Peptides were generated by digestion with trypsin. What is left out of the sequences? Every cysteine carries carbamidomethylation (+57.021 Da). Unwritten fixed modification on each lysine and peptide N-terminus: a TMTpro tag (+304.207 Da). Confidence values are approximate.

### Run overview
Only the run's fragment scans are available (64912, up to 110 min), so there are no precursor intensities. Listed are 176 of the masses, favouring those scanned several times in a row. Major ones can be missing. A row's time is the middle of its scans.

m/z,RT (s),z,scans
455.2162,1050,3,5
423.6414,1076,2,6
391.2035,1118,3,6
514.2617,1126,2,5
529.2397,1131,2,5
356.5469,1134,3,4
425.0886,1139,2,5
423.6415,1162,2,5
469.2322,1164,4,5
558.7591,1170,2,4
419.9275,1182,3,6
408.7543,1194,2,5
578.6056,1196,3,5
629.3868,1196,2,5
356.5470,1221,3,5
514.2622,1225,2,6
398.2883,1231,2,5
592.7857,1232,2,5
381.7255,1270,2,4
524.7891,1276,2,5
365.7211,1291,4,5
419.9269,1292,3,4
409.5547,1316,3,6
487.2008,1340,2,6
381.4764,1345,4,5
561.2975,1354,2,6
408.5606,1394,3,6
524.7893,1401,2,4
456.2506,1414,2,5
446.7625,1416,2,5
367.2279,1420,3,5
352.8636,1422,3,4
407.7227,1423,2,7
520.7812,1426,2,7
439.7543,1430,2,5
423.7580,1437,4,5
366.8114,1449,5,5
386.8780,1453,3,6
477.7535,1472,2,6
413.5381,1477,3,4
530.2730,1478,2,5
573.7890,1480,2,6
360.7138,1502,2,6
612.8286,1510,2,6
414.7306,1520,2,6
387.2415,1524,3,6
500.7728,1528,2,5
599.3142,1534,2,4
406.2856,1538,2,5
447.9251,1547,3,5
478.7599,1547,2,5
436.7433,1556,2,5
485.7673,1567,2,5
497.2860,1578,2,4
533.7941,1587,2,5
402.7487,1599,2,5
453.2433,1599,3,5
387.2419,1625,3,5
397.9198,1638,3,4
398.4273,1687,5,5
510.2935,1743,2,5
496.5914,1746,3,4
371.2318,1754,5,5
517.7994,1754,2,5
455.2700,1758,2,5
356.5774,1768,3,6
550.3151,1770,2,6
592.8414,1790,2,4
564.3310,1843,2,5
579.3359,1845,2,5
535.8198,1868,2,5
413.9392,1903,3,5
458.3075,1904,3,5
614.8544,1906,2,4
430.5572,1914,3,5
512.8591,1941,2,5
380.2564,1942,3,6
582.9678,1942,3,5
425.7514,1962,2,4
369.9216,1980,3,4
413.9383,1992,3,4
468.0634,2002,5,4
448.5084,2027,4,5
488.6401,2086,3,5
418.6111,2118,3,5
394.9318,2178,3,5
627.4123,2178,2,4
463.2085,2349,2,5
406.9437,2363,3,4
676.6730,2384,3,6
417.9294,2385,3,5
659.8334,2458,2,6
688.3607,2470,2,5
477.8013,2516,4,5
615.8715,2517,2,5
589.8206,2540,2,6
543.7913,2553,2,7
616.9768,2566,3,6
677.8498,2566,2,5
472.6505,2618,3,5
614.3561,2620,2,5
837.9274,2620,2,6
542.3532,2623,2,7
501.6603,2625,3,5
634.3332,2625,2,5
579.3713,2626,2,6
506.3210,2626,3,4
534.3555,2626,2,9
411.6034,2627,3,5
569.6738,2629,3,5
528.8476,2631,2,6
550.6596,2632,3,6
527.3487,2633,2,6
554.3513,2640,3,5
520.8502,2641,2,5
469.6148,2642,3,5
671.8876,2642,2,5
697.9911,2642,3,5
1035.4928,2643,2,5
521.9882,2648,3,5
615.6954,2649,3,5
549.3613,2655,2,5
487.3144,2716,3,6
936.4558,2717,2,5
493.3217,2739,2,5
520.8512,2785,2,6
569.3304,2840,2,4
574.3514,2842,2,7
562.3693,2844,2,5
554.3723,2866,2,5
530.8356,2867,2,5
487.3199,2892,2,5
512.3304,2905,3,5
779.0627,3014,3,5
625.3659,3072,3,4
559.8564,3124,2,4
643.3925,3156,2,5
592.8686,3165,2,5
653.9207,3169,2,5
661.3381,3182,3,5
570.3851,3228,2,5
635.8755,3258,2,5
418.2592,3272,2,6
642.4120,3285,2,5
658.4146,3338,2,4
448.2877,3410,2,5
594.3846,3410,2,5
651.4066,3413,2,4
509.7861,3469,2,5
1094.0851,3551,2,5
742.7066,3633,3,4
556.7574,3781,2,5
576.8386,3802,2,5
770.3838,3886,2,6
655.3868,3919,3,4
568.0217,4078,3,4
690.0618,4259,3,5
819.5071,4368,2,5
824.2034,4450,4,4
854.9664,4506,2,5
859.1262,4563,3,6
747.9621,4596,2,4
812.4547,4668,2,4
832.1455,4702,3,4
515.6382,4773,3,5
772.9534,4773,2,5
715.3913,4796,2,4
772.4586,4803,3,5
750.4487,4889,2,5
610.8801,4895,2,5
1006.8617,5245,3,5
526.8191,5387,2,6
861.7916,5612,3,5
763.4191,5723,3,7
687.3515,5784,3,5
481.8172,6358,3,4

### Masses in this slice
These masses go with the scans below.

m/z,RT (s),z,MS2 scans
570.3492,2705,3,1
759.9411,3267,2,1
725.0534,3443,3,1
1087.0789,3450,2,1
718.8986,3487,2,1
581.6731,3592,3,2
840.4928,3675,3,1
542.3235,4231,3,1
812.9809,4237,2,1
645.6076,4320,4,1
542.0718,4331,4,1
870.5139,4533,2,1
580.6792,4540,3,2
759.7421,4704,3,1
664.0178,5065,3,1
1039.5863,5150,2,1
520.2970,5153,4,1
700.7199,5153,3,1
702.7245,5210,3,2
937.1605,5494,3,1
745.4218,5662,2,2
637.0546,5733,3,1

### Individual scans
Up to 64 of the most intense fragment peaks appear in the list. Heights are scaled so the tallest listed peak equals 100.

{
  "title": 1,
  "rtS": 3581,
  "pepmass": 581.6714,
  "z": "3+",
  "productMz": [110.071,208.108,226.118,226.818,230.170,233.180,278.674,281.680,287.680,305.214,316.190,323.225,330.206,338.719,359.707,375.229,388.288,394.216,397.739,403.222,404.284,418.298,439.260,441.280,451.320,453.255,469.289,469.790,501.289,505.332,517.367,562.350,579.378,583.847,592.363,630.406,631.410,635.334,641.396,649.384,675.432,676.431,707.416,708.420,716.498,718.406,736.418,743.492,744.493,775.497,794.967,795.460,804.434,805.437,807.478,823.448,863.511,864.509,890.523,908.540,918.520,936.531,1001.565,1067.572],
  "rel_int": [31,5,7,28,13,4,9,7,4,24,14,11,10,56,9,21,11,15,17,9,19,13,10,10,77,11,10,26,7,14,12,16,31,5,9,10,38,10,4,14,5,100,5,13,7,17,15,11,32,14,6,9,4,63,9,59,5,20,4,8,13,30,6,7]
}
Marked peaks: [(451.320, "y1 +K"), (579.378, "y2 +Q"), (676.431, "y3 +P"), (338.719, "y3^2"), (807.478, "y4 +M"), (404.284, "b1 +V"), (505.332, "b2 +T"), (592.363, "b3 +S"), (649.384, "b4 +G"), (736.418, "b5 +S"), (823.448, "b6 +S"), (936.531, "b7 +L"), (1067.572, "b8 +M"), (562.350, "y2-17"), (281.680, "y2-17^2"), (330.206, "y3-17^2"), (718.406, "b5-18"), (805.437, "b6-18"), (918.520, "b7-18"), (908.540, "a7"), (226.118, "internal PQ"), (305.214, "intact tag")]
Peptide: VTSGSSLMPQK
Conf.: almost certain
Likely co-fragmented peptide: LVNLHGVEQK, 3+, precursor 582.36. Ions: b2 517.367, b3 631.410, y3 708.420, b4 744.493, y5 864.509, y6 1001.565

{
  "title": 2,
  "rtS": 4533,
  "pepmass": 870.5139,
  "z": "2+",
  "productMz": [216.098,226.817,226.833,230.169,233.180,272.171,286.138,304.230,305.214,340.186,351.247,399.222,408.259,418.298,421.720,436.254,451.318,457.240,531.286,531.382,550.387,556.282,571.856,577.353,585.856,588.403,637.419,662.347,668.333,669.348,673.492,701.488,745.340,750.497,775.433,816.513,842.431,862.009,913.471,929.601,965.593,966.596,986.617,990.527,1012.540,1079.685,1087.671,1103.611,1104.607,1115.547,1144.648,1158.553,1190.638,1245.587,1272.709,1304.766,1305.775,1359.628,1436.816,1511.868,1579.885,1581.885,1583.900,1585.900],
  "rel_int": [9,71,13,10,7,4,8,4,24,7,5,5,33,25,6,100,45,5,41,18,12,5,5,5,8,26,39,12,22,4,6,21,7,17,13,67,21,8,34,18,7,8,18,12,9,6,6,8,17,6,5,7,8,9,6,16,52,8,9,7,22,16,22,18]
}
Marked peaks: [(451.318, "y1 +K"), (550.387, "y2 +V"), (637.419, "y3 +S"), (750.497, "y4 +I"), (965.593, "y6 +SQ"), (1304.766, "y9 +PEL"), (436.254, "b1 +M"), (662.347, "b3 +PE"), (775.433, "b4 +L"), (990.527, "b6 +SQ"), (1103.611, "b7 +I"), (1190.638, "b8 +S"), (408.259, "a1"), (340.186, "internal PEL"), (305.214, "intact tag"), (966.596, "y6 13C")]
Peptide: MPELSQISVK
Conf.: almost certain

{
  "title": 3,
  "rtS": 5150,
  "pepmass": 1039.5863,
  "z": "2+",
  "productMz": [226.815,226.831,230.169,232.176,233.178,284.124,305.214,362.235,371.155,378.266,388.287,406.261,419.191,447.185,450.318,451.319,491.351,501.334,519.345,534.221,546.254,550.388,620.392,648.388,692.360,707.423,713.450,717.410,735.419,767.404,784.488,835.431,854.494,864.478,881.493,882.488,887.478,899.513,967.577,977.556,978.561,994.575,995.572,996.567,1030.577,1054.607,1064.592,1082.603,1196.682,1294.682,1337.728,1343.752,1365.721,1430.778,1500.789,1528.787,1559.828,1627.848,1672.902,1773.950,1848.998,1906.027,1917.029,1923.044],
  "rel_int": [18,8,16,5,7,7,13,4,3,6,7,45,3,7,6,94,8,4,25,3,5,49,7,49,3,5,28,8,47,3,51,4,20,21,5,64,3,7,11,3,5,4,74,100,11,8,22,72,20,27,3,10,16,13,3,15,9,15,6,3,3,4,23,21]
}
Marked peaks: [(451.319, "y1 +K"), (550.388, "y2 +V"), (713.450, "y3 +Y"), (784.488, "y4 +A"), (899.513, "y5 +D"), (996.567, "y6 +P"), (1196.682, "y8 +LS"), (1343.752, "y9 +F"), (1430.778, "y10 +S"), (1559.828, "y11 +E"), (1672.902, "y12 +I"), (406.261, "b1 +T"), (519.345, "b2 +I"), (648.388, "b3 +E"), (735.419, "b4 +S"), (882.488, "b5 +F"), (995.572, "b6 +L"), (1082.603, "b7 +S"), (1294.682, "b9 +PD"), (1365.721, "b10 +A"), (1528.787, "b11 +Y"), (1627.848, "b12 +V"), (978.561, "y6-18"), (501.334, "b2-18"), (717.410, "b4-18"), (864.478, "b5-18"), (977.556, "b6-18"), (1064.592, "b7-18"), (378.266, "a1"), (491.351, "a2"), (620.392, "a3"), (707.423, "a4"), (854.494, "a5"), (967.577, "a6"), (1054.607, "a7"), (1337.728, "a10"), (1500.789, "a11"), (1030.577, "parent-18^2"), (284.124, "internal PDA"), (371.155, "internal SPDA"), (447.185, "internal PDAY"), (546.254, "internal PDAYV"), (305.214, "intact tag")]
Peptide: TIESFLSPDAYVK
Conf.: almost certain

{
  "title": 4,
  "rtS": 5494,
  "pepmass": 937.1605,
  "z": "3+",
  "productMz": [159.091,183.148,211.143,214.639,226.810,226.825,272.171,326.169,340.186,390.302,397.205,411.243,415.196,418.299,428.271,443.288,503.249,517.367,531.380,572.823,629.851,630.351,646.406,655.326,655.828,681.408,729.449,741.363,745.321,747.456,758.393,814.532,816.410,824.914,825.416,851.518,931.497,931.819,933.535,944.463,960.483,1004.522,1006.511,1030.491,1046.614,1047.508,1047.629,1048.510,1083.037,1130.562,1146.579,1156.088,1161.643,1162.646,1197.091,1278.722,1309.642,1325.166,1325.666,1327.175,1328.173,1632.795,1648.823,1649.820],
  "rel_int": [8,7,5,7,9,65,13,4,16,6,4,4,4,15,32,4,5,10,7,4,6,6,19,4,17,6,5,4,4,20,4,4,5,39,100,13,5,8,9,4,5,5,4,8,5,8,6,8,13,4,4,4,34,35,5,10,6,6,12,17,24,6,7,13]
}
Marked peaks: [(272.171, "y2 +PR"), (428.271, "y3 +R"), (214.639, "y3^2"), (758.393, "y7"), (960.483, "y9 +TT"), (1047.508, "y10 +S"), (1146.579, "y11 +V"), (1309.642, "y12 +Y"), (655.326, "y12^2"), (1648.823, "y15 +PIE"), (824.914, "y15^2"), (418.299, "b1 +L"), (531.380, "b2 +L"), (646.406, "b3 +D"), (747.456, "b4 +T"), (933.535, "b5 +W"), (1046.614, "b6 +L"), (1161.643, "b7 +D"), (411.243, "y3-17"), (741.363, "y7-17"), (1030.491, "y10-17"), (816.410, "y15-17^2"), (729.449, "b4-18"), (390.302, "a1"), (326.169, "internal LDP"), (340.186, "internal PIE"), (415.196, "internal WLD"), (503.249, "internal PIEY"), (159.091, "immonium W"), (1048.510, "y10 13C"), (1162.646, "b7 13C"), (1649.820, "y15 13C")]
Peptide: LLDTWLDPIEYVSTTGSADRPR
Conf.: almost certain
Likely co-fragmented peptide: VIPSIAYTEPEVAWVGLTEK, 3+, precursor 937.53. Ions: b2 517.367, y3 681.408, b5 814.532, y5 851.518, b9 1278.722

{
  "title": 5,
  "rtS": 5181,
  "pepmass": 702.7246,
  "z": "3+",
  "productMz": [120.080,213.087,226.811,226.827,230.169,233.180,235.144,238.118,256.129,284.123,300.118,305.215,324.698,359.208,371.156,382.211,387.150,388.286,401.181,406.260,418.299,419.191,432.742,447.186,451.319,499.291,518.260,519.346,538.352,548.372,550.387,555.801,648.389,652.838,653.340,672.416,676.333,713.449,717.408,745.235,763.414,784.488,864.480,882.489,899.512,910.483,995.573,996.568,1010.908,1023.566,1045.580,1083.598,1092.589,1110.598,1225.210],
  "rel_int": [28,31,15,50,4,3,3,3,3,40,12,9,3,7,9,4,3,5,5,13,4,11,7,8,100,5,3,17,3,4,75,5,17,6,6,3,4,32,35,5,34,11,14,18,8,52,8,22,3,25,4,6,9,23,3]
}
Against scan 3, this peptide measures about 27.99 Da heavier. The peaks in common include scan 3's b2, b3, y1, y2, y3, y4, y5 and y6. Moved by the same mass: that scan's b4 to 763.414, b5 to 910.483, b6 to 1023.566, b7 to 1110.598.
Marked peaks: [(451.319, "y1 +K"), (550.387, "y2 +V"), (713.449, "y3 +Y"), (784.488, "y4 +A"), (899.512, "y5 +D"), (996.568, "y6 +P"), (1083.598, "y7 +S"), (406.260, "b1 +T"), (519.346, "b2 +I"), (648.389, "b3 +E"), (763.414, "b4 +S[Formyl]"), (910.483, "b5 +F"), (1023.566, "b6 +L"), (1110.598, "b7 +S"), (882.489, "y5-17"), (1092.589, "b7-18"), (995.573, "a6"), (213.087, "internal PD"), (284.123, "internal PDA"), (300.118, "internal SPD"), (371.156, "internal SPDA"), (447.186, "internal PDAY"), (120.080, "immonium F"), (305.215, "intact tag")]
Peptide: TIES[Formyl]FLSPDAYVK
Conf.: highly likely

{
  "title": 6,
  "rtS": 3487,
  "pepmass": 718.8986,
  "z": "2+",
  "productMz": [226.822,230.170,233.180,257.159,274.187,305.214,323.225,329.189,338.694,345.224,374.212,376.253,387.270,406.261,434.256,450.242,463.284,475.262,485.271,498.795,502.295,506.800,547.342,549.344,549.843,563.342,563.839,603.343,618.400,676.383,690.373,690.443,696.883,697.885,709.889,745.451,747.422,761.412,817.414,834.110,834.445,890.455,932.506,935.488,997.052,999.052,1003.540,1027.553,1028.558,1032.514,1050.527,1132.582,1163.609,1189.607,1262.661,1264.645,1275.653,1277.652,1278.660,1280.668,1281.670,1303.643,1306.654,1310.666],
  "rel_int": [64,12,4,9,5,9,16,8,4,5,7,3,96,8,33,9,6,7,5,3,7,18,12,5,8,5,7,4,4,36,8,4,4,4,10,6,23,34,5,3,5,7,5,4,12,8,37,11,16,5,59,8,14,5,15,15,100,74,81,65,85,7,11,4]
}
Marked peaks: [(274.187, "y2 +VR"), (387.270, "y3 +L"), (502.295, "y4 +D"), (603.343, "y5 +T"), (690.373, "y6 +S"), (761.412, "y7 +A"), (890.455, "y8 +E"), (1003.540, "y9 +L"), (434.256, "b1 +E"), (547.342, "b2 +L"), (676.383, "b3 +E"), (747.422, "b4 +A"), (834.445, "b5 +S"), (935.488, "b6 +T"), (1050.527, "b7 +D"), (1163.609, "b8 +L"), (1262.661, "b9 +V"), (257.159, "y2-17"), (485.271, "y4-17"), (1032.514, "b7-18"), (406.261, "a1"), (709.889, "parent-18^2"), (305.214, "intact tag")]
Peptide: ELEASTDLVR
Conf.: almost certain

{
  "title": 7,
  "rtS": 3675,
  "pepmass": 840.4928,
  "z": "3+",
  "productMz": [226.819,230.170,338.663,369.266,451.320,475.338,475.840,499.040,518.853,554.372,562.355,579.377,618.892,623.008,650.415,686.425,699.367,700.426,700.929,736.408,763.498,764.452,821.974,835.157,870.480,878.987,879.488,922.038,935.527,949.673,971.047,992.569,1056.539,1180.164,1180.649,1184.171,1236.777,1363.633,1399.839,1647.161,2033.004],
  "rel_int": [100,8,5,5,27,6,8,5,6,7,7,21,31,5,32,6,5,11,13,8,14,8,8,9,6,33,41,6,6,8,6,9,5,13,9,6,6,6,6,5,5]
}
Marked peaks: [(451.320, "y1 +K"), (579.377, "y2 +Q"), (650.415, "y3 +A"), (763.498, "y4 +L"), (992.569, "y6 +ND"), (369.266, "b1^2 +K"), (949.673, "b3 +LV"), (475.338, "b3^2"), (518.853, "b4^2 +S"), (554.372, "b5^2 +A"), (1236.777, "b6 +E"), (618.892, "b6^2"), (1399.839, "b7 +Y"), (700.426, "b7^2"), (764.452, "b8^2 +Q"), (878.987, "b10^2 +ND"), (935.527, "b11^2 +L"), (971.047, "b12^2 +A"), (562.355, "y2-17"), (870.480, "b10-17^2"), (700.929, "b7^2 13C"), (879.488, "b10^2 13C")]
Peptide: KLVSAEYQNDLAQK
Conf.: almost certain

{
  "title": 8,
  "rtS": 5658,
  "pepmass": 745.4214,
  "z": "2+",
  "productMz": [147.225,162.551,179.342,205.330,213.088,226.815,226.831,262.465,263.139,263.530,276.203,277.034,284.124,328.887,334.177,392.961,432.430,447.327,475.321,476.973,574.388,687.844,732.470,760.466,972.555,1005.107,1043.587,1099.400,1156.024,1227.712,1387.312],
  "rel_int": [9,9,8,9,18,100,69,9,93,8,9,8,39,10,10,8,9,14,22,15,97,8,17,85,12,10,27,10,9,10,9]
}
Marked peaks: [(263.139, "y2 +PF"), (334.177, "y3 +A"), (475.321, "b2 +GI"), (574.388, "b3 +V"), (760.466, "b4 +W"), (972.555, "b6 +PD"), (1043.587, "b7 +A"), (1227.712, "b9 +IA"), (447.327, "a2"), (732.470, "a4"), (213.088, "internal PD"), (284.124, "internal PDA")]
Peptide: GIVWPDAIAPF
Conf.: almost certain

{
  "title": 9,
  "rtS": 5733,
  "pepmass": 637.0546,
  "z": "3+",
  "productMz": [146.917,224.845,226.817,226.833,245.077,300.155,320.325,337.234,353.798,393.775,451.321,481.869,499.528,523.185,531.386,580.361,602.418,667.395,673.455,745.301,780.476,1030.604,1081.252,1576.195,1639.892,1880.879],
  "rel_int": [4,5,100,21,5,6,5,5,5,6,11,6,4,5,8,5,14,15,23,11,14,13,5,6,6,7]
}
Marked peaks: [(451.321, "y1 +K"), (580.361, "y2 +E"), (667.395, "y3 +S"), (780.476, "y4 +I"), (531.386, "b2 +LL"), (602.418, "b3 +A"), (673.455, "b4 +A"), (1030.604, "b7 +LDE"), (300.155, "internal ALD")]
Peptide: LLAALDEVISEK
Conf.: almost certain

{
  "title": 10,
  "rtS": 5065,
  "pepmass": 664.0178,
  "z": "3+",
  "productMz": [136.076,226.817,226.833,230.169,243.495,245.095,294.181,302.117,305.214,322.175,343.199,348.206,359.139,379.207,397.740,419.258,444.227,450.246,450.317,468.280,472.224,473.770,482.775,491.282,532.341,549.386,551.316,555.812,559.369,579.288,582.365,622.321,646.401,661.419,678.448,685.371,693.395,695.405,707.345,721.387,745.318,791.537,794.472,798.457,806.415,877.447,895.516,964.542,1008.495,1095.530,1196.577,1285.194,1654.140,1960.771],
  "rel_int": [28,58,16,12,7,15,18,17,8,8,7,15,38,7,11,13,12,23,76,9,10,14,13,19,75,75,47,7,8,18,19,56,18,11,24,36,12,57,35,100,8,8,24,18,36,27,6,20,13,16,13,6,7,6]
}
Marked peaks: [(379.207, "y3 +FGR"), (450.246, "y4 +A"), (579.288, "y5 +E"), (707.345, "y6 +Q"), (806.415, "y7 +V"), (877.447, "y8 +A"), (1008.495, "y9 +M"), (1095.530, "y10 +S"), (1196.577, "y11 +T"), (419.258, "b1 +N"), (532.341, "b2 +L"), (695.405, "b3 +Y"), (794.472, "b4 +V"), (895.516, "b5 +T"), (964.542, "b6-18"), (136.076, "immonium Y"), (305.214, "intact tag")]
Peptide: NLYVTSMAVQEAFGR
Conf.: almost certain

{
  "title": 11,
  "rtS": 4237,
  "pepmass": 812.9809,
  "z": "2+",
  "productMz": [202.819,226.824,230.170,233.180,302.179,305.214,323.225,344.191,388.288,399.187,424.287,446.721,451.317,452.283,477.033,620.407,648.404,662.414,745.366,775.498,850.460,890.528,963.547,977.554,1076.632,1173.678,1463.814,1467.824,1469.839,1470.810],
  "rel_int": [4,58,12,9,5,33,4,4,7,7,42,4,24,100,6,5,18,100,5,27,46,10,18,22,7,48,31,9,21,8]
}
Marked peaks: [(451.317, "y1 +K"), (662.414, "y3 +PN"), (775.498, "y4 +L"), (890.528, "y5 +D"), (977.554, "y6 +S"), (1076.632, "y7 +V"), (1173.678, "y8 +P"), (452.283, "b1 +F"), (648.404, "b3 +PV"), (850.460, "b5 +SD"), (963.547, "b6 +L"), (424.287, "a1"), (620.407, "a3"), (399.187, "internal PVSD"), (305.214, "intact tag")]
Peptide: FPVSDLPNK
Conf.: almost certain

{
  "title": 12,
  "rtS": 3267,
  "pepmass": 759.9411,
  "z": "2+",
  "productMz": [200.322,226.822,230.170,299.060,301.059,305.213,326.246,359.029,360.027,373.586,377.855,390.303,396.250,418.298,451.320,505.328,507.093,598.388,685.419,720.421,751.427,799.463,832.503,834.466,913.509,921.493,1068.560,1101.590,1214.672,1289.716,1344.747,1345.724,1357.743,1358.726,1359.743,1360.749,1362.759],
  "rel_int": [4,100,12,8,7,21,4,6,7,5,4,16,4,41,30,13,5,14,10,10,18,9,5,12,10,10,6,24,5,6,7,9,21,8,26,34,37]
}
Marked peaks: [(451.320, "y1 +K"), (598.388, "y2 +F"), (685.419, "y3 +S"), (799.463, "y4 +N"), (913.509, "y5 +N"), (1101.590, "y7 +ST"), (418.298, "b1 +I"), (505.328, "b2 +S"), (720.421, "b4 +TN"), (834.466, "b5 +N"), (921.493, "b6 +S"), (1068.560, "b7 +F"), (390.303, "a1"), (751.427, "parent-17^2"), (305.213, "intact tag")]
Peptide: ISTNNSFK
Conf.: almost certain

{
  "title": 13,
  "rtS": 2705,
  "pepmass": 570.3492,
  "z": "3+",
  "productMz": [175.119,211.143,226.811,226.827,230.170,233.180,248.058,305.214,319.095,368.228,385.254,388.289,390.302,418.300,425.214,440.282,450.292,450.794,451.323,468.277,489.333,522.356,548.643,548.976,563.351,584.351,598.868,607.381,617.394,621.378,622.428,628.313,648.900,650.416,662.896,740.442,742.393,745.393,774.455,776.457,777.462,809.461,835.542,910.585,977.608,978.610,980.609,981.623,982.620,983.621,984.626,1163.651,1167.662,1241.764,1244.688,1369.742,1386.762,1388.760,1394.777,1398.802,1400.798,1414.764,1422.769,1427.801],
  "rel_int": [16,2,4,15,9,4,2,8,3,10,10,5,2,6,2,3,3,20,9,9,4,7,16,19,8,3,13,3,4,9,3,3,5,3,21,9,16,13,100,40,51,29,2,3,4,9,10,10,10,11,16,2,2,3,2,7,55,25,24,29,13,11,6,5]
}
Marked peaks: [(175.119, "y1 +R"), (385.254, "y3 +PL"), (584.351, "y5 +AQ"), (809.461, "y7 +PQ"), (1241.764, "y8 +K"), (468.277, "b1 +Y"), (450.794, "b2^2 +K"), (563.351, "b4^2 +PQ"), (598.868, "b5^2 +A"), (662.896, "b6^2 +Q"), (368.228, "y3-17"), (980.609, "b3-17"), (440.282, "a1"), (425.214, "internal PQAQ"), (305.214, "intact tag")]
Peptide: YKPQAQPLR
Conf.: almost certain

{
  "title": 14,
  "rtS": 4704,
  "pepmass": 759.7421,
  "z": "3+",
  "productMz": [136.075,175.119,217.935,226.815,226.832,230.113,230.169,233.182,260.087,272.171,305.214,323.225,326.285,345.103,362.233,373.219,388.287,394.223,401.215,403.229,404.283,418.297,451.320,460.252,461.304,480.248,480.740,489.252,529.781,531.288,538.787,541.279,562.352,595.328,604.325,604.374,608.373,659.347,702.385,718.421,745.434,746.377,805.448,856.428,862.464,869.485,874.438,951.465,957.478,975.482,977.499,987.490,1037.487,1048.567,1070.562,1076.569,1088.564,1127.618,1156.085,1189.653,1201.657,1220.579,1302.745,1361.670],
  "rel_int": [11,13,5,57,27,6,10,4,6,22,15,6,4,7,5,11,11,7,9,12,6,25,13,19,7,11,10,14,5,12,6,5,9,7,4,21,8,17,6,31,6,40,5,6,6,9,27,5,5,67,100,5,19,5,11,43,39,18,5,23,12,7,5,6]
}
Marked peaks: [(175.119, "y1 +R"), (272.171, "y2 +P"), (373.219, "y3 +T"), (460.252, "y4 +S"), (531.288, "y5 +A"), (659.347, "y6 +Q"), (746.377, "y7 +S"), (874.438, "y8 +Q"), (975.482, "y9 +T"), (1088.564, "y10 +L"), (1201.657, "y11 +L"), (418.297, "b1 +L"), (604.374, "b2 +W"), (718.421, "b3 +N"), (805.448, "b4 +S"), (862.464, "b5 +G"), (977.499, "b6 +D"), (1076.569, "b7 +V"), (1189.653, "b8 +L"), (1302.745, "b9 +L"), (856.428, "y8-18"), (957.478, "y9-18"), (1070.562, "y10-18"), (1048.567, "a7"), (230.113, "internal TQ"), (260.087, "internal SGD"), (305.214, "intact tag")]
Peptide: LWNSGDVLLTQSQASTPR
Conf.: almost certain

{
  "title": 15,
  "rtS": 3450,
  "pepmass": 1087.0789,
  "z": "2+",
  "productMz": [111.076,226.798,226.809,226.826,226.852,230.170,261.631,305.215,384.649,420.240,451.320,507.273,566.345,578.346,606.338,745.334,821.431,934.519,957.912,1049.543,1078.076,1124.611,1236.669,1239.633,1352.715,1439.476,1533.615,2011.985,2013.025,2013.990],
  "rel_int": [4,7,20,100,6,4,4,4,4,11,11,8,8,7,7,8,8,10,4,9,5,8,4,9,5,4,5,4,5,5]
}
Marked peaks: [(451.320, "y1 +K"), (566.345, "y2 +D"), (1124.611, "y8"), (1239.633, "y9 +D"), (1352.715, "y10 +I"), (420.240, "b1 +D"), (507.273, "b2 +S"), (606.338, "b3 +V"), (821.431, "b5 +SQ"), (934.519, "b6 +I"), (1049.543, "b7 +D"), (578.346, "a3"), (1078.076, "parent-18^2"), (305.215, "intact tag")]
Peptide: DSVSQIDTGSEIADK
Conf.: almost certain

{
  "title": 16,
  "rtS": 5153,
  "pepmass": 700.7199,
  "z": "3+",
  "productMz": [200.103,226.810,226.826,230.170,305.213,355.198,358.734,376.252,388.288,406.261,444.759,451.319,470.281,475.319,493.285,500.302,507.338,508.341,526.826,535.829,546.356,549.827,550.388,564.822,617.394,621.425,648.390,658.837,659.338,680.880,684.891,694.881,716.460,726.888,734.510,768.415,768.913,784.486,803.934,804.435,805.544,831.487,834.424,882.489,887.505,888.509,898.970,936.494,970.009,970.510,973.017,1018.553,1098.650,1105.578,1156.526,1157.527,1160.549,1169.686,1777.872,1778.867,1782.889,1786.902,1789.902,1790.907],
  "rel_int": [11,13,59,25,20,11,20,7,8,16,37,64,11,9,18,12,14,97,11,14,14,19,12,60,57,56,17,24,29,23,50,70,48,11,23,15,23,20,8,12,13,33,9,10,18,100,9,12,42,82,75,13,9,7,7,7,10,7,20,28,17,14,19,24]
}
Marked peaks: [(451.319, "y1 +K"), (550.388, "y2 +V"), (784.486, "y4 +AY"), (1018.553, "y6 +PD[Cation:Na]"), (1105.578, "y7 +S"), (726.888, "y10^2 +SFL"), (406.261, "b1 +T"), (648.390, "b3 +IE"), (882.489, "b5 +SF"), (305.213, "intact tag")]
Peptide: TIESFLSPDAYVK and a sodium ion in place of a proton (+21.982 Da), position not fixed by the fragments
Conf.: about even

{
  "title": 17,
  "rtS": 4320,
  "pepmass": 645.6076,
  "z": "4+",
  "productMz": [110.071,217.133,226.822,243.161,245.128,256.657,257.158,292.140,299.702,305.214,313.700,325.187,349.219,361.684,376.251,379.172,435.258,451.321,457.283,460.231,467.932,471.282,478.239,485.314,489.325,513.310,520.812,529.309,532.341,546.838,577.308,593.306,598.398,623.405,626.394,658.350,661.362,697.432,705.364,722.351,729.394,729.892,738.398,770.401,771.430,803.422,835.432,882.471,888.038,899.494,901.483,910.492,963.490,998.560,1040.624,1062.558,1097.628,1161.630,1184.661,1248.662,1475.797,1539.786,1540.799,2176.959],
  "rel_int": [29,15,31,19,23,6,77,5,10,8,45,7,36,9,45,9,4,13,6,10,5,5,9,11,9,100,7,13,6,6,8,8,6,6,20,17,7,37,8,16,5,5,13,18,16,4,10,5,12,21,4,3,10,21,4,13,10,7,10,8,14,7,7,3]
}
Marked peaks: [(593.306, "y5"), (722.351, "y6 +E"), (835.432, "y7 +I"), (963.490, "y8 +Q"), (1062.558, "y9 +V"), (1161.630, "y10 +V"), (1248.662, "y11 +S"), (1539.786, "y14 +PGH"), (770.401, "y14^2"), (376.251, "b1 +A"), (513.310, "b2 +H"), (257.158, "b2^2"), (626.394, "b3 +L"), (313.700, "b3^2"), (697.432, "b4 +A"), (349.219, "b4^2"), (471.282, "b6^2 +PF"), (1040.624, "b7 +V"), (520.812, "b7^2"), (529.309, "y5-64"), (658.350, "y6-64"), (771.430, "y7-64"), (899.494, "y8-64"), (998.560, "y9-64"), (1097.628, "y10-64"), (1184.661, "y11-64"), (1475.797, "y14-64"), (738.398, "y14-64^2"), (485.314, "a2"), (598.398, "a3"), (217.133, "internal PF-28"), (245.128, "internal PF"), (292.140, "internal PGH"), (379.172, "internal PGHS"), (478.239, "internal PGHSV"), (577.308, "internal PGHSVV"), (110.071, "immonium H"), (305.214, "intact tag"), (1540.799, "y14 13C")]
Peptide: AHLAPFVPGHSVVQIEGM[Oxidation]LTR
Conf.: almost certain

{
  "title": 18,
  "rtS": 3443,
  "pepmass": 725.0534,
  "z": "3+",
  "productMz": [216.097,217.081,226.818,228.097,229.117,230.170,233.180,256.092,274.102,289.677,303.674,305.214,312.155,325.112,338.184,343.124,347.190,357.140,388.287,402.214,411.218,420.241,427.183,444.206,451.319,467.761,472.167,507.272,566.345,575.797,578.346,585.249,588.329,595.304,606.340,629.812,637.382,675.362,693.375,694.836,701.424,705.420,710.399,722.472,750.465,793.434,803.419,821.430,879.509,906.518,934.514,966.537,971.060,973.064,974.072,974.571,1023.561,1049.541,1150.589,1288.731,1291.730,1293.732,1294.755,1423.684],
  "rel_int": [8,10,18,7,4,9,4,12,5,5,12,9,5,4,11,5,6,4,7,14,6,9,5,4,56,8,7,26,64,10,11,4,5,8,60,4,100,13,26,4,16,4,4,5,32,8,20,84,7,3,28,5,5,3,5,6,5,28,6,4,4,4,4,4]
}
Same neutral mass as scan 15, at another charge and at about the same time. Shared peaks include scan 15's b1, b2, b3, b5, b6, b7, y1 and y2.
Marked peaks: [(451.319, "y1 +K"), (566.345, "y2 +D"), (637.382, "y3 +A"), (750.465, "y4 +I"), (879.509, "y5 +E"), (966.537, "y6 +S"), (1023.561, "y7 +G"), (420.241, "b1 +D"), (507.272, "b2 +S"), (606.340, "b3 +V"), (693.375, "b4 +S"), (821.430, "b5 +Q"), (934.514, "b6 +I"), (1049.541, "b7 +D"), (1150.589, "b8 +T"), (1423.684, "b11 +GSE"), (588.329, "b3-18"), (675.362, "b4-18"), (803.419, "b5-18"), (578.346, "a3"), (793.434, "a5"), (906.518, "a6"), (216.097, "internal SQ"), (217.081, "internal DT"), (229.117, "internal ID"), (256.092, "internal DTG-18"), (274.102, "internal DTG"), (444.206, "internal SQID"), (305.214, "intact tag")]
Peptide: DSVSQIDTGSEIADK
Conf.: almost certain

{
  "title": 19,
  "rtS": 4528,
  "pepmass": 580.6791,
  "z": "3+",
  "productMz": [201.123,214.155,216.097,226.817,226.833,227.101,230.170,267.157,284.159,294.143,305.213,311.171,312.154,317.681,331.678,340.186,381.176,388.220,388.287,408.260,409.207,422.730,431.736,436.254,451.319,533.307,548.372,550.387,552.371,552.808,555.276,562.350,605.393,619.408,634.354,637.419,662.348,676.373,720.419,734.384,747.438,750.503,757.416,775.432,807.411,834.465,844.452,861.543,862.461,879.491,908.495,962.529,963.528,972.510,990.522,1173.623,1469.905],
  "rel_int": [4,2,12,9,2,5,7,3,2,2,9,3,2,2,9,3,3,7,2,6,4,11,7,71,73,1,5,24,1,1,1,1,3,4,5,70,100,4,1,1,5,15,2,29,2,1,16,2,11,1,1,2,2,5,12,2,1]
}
The same neutral mass as scan 2, in a different charge state and at about the same time. Shared peaks include scan 2's b1, b3, b4, b6, y1, y2, y3 and y4.
Marked peaks: [(451.319, "y1 +K"), (550.387, "y2 +V"), (637.419, "y3 +S"), (750.503, "y4 +I"), (436.254, "b1 +M"), (533.307, "b2 +P"), (662.348, "b3 +E"), (775.432, "b4 +L"), (862.461, "b5 +S"), (990.522, "b6 +Q"), (619.408, "y3-18"), (757.416, "b4-18"), (844.452, "b5-18"), (972.510, "b6-18"), (408.260, "a1"), (634.354, "a3"), (747.438, "a4"), (834.465, "a5"), (962.529, "a6"), (201.123, "internal LS"), (216.097, "internal SQ"), (227.101, "internal PE"), (340.186, "internal PEL"), (555.276, "internal PELSQ"), (305.213, "intact tag"), (963.528, "a6 13C")]
Peptide: MPELSQISVK
Conf.: almost certain

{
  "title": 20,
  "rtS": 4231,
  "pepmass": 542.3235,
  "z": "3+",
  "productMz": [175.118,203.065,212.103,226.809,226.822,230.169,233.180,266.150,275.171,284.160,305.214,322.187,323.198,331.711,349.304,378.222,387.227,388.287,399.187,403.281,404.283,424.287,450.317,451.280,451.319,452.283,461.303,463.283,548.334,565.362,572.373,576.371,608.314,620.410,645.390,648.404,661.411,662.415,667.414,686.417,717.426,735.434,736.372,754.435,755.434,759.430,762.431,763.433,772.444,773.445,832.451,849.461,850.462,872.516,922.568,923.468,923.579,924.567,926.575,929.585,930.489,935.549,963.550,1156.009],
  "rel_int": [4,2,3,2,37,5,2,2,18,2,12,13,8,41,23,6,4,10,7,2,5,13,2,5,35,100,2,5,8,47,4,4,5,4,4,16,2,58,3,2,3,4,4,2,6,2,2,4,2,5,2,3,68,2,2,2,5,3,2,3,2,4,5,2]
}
Same neutral mass as scan 11, at another charge and at about the same time. Recurring here: that scan's b1, b3, b5, b6, y1 and y3.
Marked peaks: [(451.319, "y1 +K"), (565.362, "y2 +N"), (662.415, "y3 +P"), (331.711, "y3^2"), (452.283, "b1 +F"), (648.404, "b3 +PV"), (735.434, "b4 +S"), (850.462, "b5 +D"), (963.550, "b6 +L"), (548.334, "y2-17"), (645.390, "y3-17"), (323.198, "y3-17^2"), (872.516, "y5-18"), (717.426, "b4-18"), (832.451, "b5-18"), (424.287, "a1"), (620.410, "a3"), (935.549, "a6"), (203.065, "internal SD"), (212.103, "internal PN"), (266.150, "internal PVS-18"), (284.160, "internal PVS"), (399.187, "internal PVSD"), (305.214, "intact tag")]
Peptide: FPVSDLPNK
Conf.: almost certain
Likely co-fragmented peptide: SALNSLQGAFSAR, 3+, precursor 542.64. Ions: y1 175.118, b2 463.283, b3 576.371, y6 608.314, y7 736.372, y8 849.461

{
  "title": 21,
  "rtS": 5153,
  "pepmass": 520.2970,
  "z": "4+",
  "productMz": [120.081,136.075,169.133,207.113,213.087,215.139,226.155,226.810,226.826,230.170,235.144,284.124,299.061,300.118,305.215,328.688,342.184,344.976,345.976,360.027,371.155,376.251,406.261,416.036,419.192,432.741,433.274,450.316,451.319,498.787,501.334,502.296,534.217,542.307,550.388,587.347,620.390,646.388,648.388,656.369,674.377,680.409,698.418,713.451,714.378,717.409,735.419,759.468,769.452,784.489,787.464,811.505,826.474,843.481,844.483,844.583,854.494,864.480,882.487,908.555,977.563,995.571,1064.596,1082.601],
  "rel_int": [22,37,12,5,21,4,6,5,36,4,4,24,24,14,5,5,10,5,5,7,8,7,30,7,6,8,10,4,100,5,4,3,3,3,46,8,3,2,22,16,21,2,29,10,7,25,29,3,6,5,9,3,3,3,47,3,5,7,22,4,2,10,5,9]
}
The same neutral mass as scan 3, at another charge and at about the same time. Shared peaks include that scan's b4, b5, b6, b7, y1, y2, y3 and y4.
Marked peaks: [(451.319, "y1 +K"), (550.388, "y2 +V"), (713.451, "y3 +Y"), (784.489, "y4 +A"), (498.787, "y6^2 +PD"), (542.307, "y7^2 +S"), (406.261, "b1 +T"), (648.388, "b3 +IE"), (735.419, "b4 +S"), (882.487, "b5 +F"), (995.571, "b6 +L"), (1082.601, "b7 +S"), (501.334, "b2-18"), (717.409, "b4-18"), (864.480, "b5-18"), (977.563, "b6-18"), (1064.596, "b7-18"), (620.390, "a3"), (854.494, "a5"), (213.087, "internal PD"), (284.124, "internal PDA"), (300.118, "internal SPD"), (371.155, "internal SPDA"), (120.081, "immonium F"), (136.075, "immonium Y"), (305.215, "intact tag")]
Peptide: TIESFLSPDAYVK
Conf.: almost certain

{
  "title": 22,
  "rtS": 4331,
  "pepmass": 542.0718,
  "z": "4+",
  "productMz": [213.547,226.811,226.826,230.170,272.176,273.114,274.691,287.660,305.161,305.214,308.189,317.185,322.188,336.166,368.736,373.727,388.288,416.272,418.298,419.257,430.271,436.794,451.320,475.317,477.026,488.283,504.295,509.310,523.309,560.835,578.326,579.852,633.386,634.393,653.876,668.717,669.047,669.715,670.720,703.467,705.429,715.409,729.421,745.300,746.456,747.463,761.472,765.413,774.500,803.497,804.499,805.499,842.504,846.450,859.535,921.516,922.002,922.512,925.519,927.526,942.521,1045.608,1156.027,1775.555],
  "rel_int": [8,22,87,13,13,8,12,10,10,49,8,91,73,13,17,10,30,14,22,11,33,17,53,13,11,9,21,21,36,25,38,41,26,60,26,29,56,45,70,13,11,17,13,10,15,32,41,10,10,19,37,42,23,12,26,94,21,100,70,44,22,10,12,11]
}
Marked peaks: [(451.320, "y1 +K"), (368.736, "y3^2 +RE"), (504.295, "y6^2 +VGD"), (560.835, "y7^2 +I"), (653.876, "y8^2 +W"), (317.185, "b3^2 +RGD"), (746.456, "b4 +L"), (373.727, "b4^2"), (859.535, "b5 +L"), (430.271, "b5^2"), (1045.608, "b6 +W"), (523.309, "b6^2"), (579.852, "b7^2 +I"), (715.409, "b10^2 +VGD"), (729.421, "b4-17"), (842.504, "b5-17"), (305.214, "intact tag")]
Peptide: RGDLLWIVGDREK
Conf.: almost certain

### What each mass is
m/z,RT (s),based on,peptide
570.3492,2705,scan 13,YKPQAQPLR
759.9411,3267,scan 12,ISTNNSFK
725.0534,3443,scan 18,DSVSQIDTGSEIADK
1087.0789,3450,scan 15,DSVSQIDTGSEIADK
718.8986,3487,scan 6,ELEASTDLVR
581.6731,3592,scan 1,VTSGSSLMPQK
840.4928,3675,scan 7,KLVSAEYQNDLAQK
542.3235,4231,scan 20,FPVSDLPNK
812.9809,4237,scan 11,FPVSDLPNK
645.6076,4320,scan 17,AHLAPFVPGHSVVQIEGM[Oxidation]LTR
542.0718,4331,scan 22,RGDLLWIVGDREK
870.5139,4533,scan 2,MPELSQISVK
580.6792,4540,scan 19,MPELSQISVK
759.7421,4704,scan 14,LWNSGDVLLTQSQASTPR
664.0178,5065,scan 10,NLYVTSMAVQEAFGR
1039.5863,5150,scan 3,TIESFLSPDAYVK
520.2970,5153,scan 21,TIESFLSPDAYVK
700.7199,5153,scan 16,"TIESFLSPDAYVK plus a sodium ion in place of a proton (+21.982 Da), site not determined (only a guess)"
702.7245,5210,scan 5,TIES[Formyl]FLSPDAYVK
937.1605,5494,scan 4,LLDTWLDPIEYVSTTGSADRPR
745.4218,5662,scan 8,GIVWPDAIAPF
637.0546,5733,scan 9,LLAALDEVISEK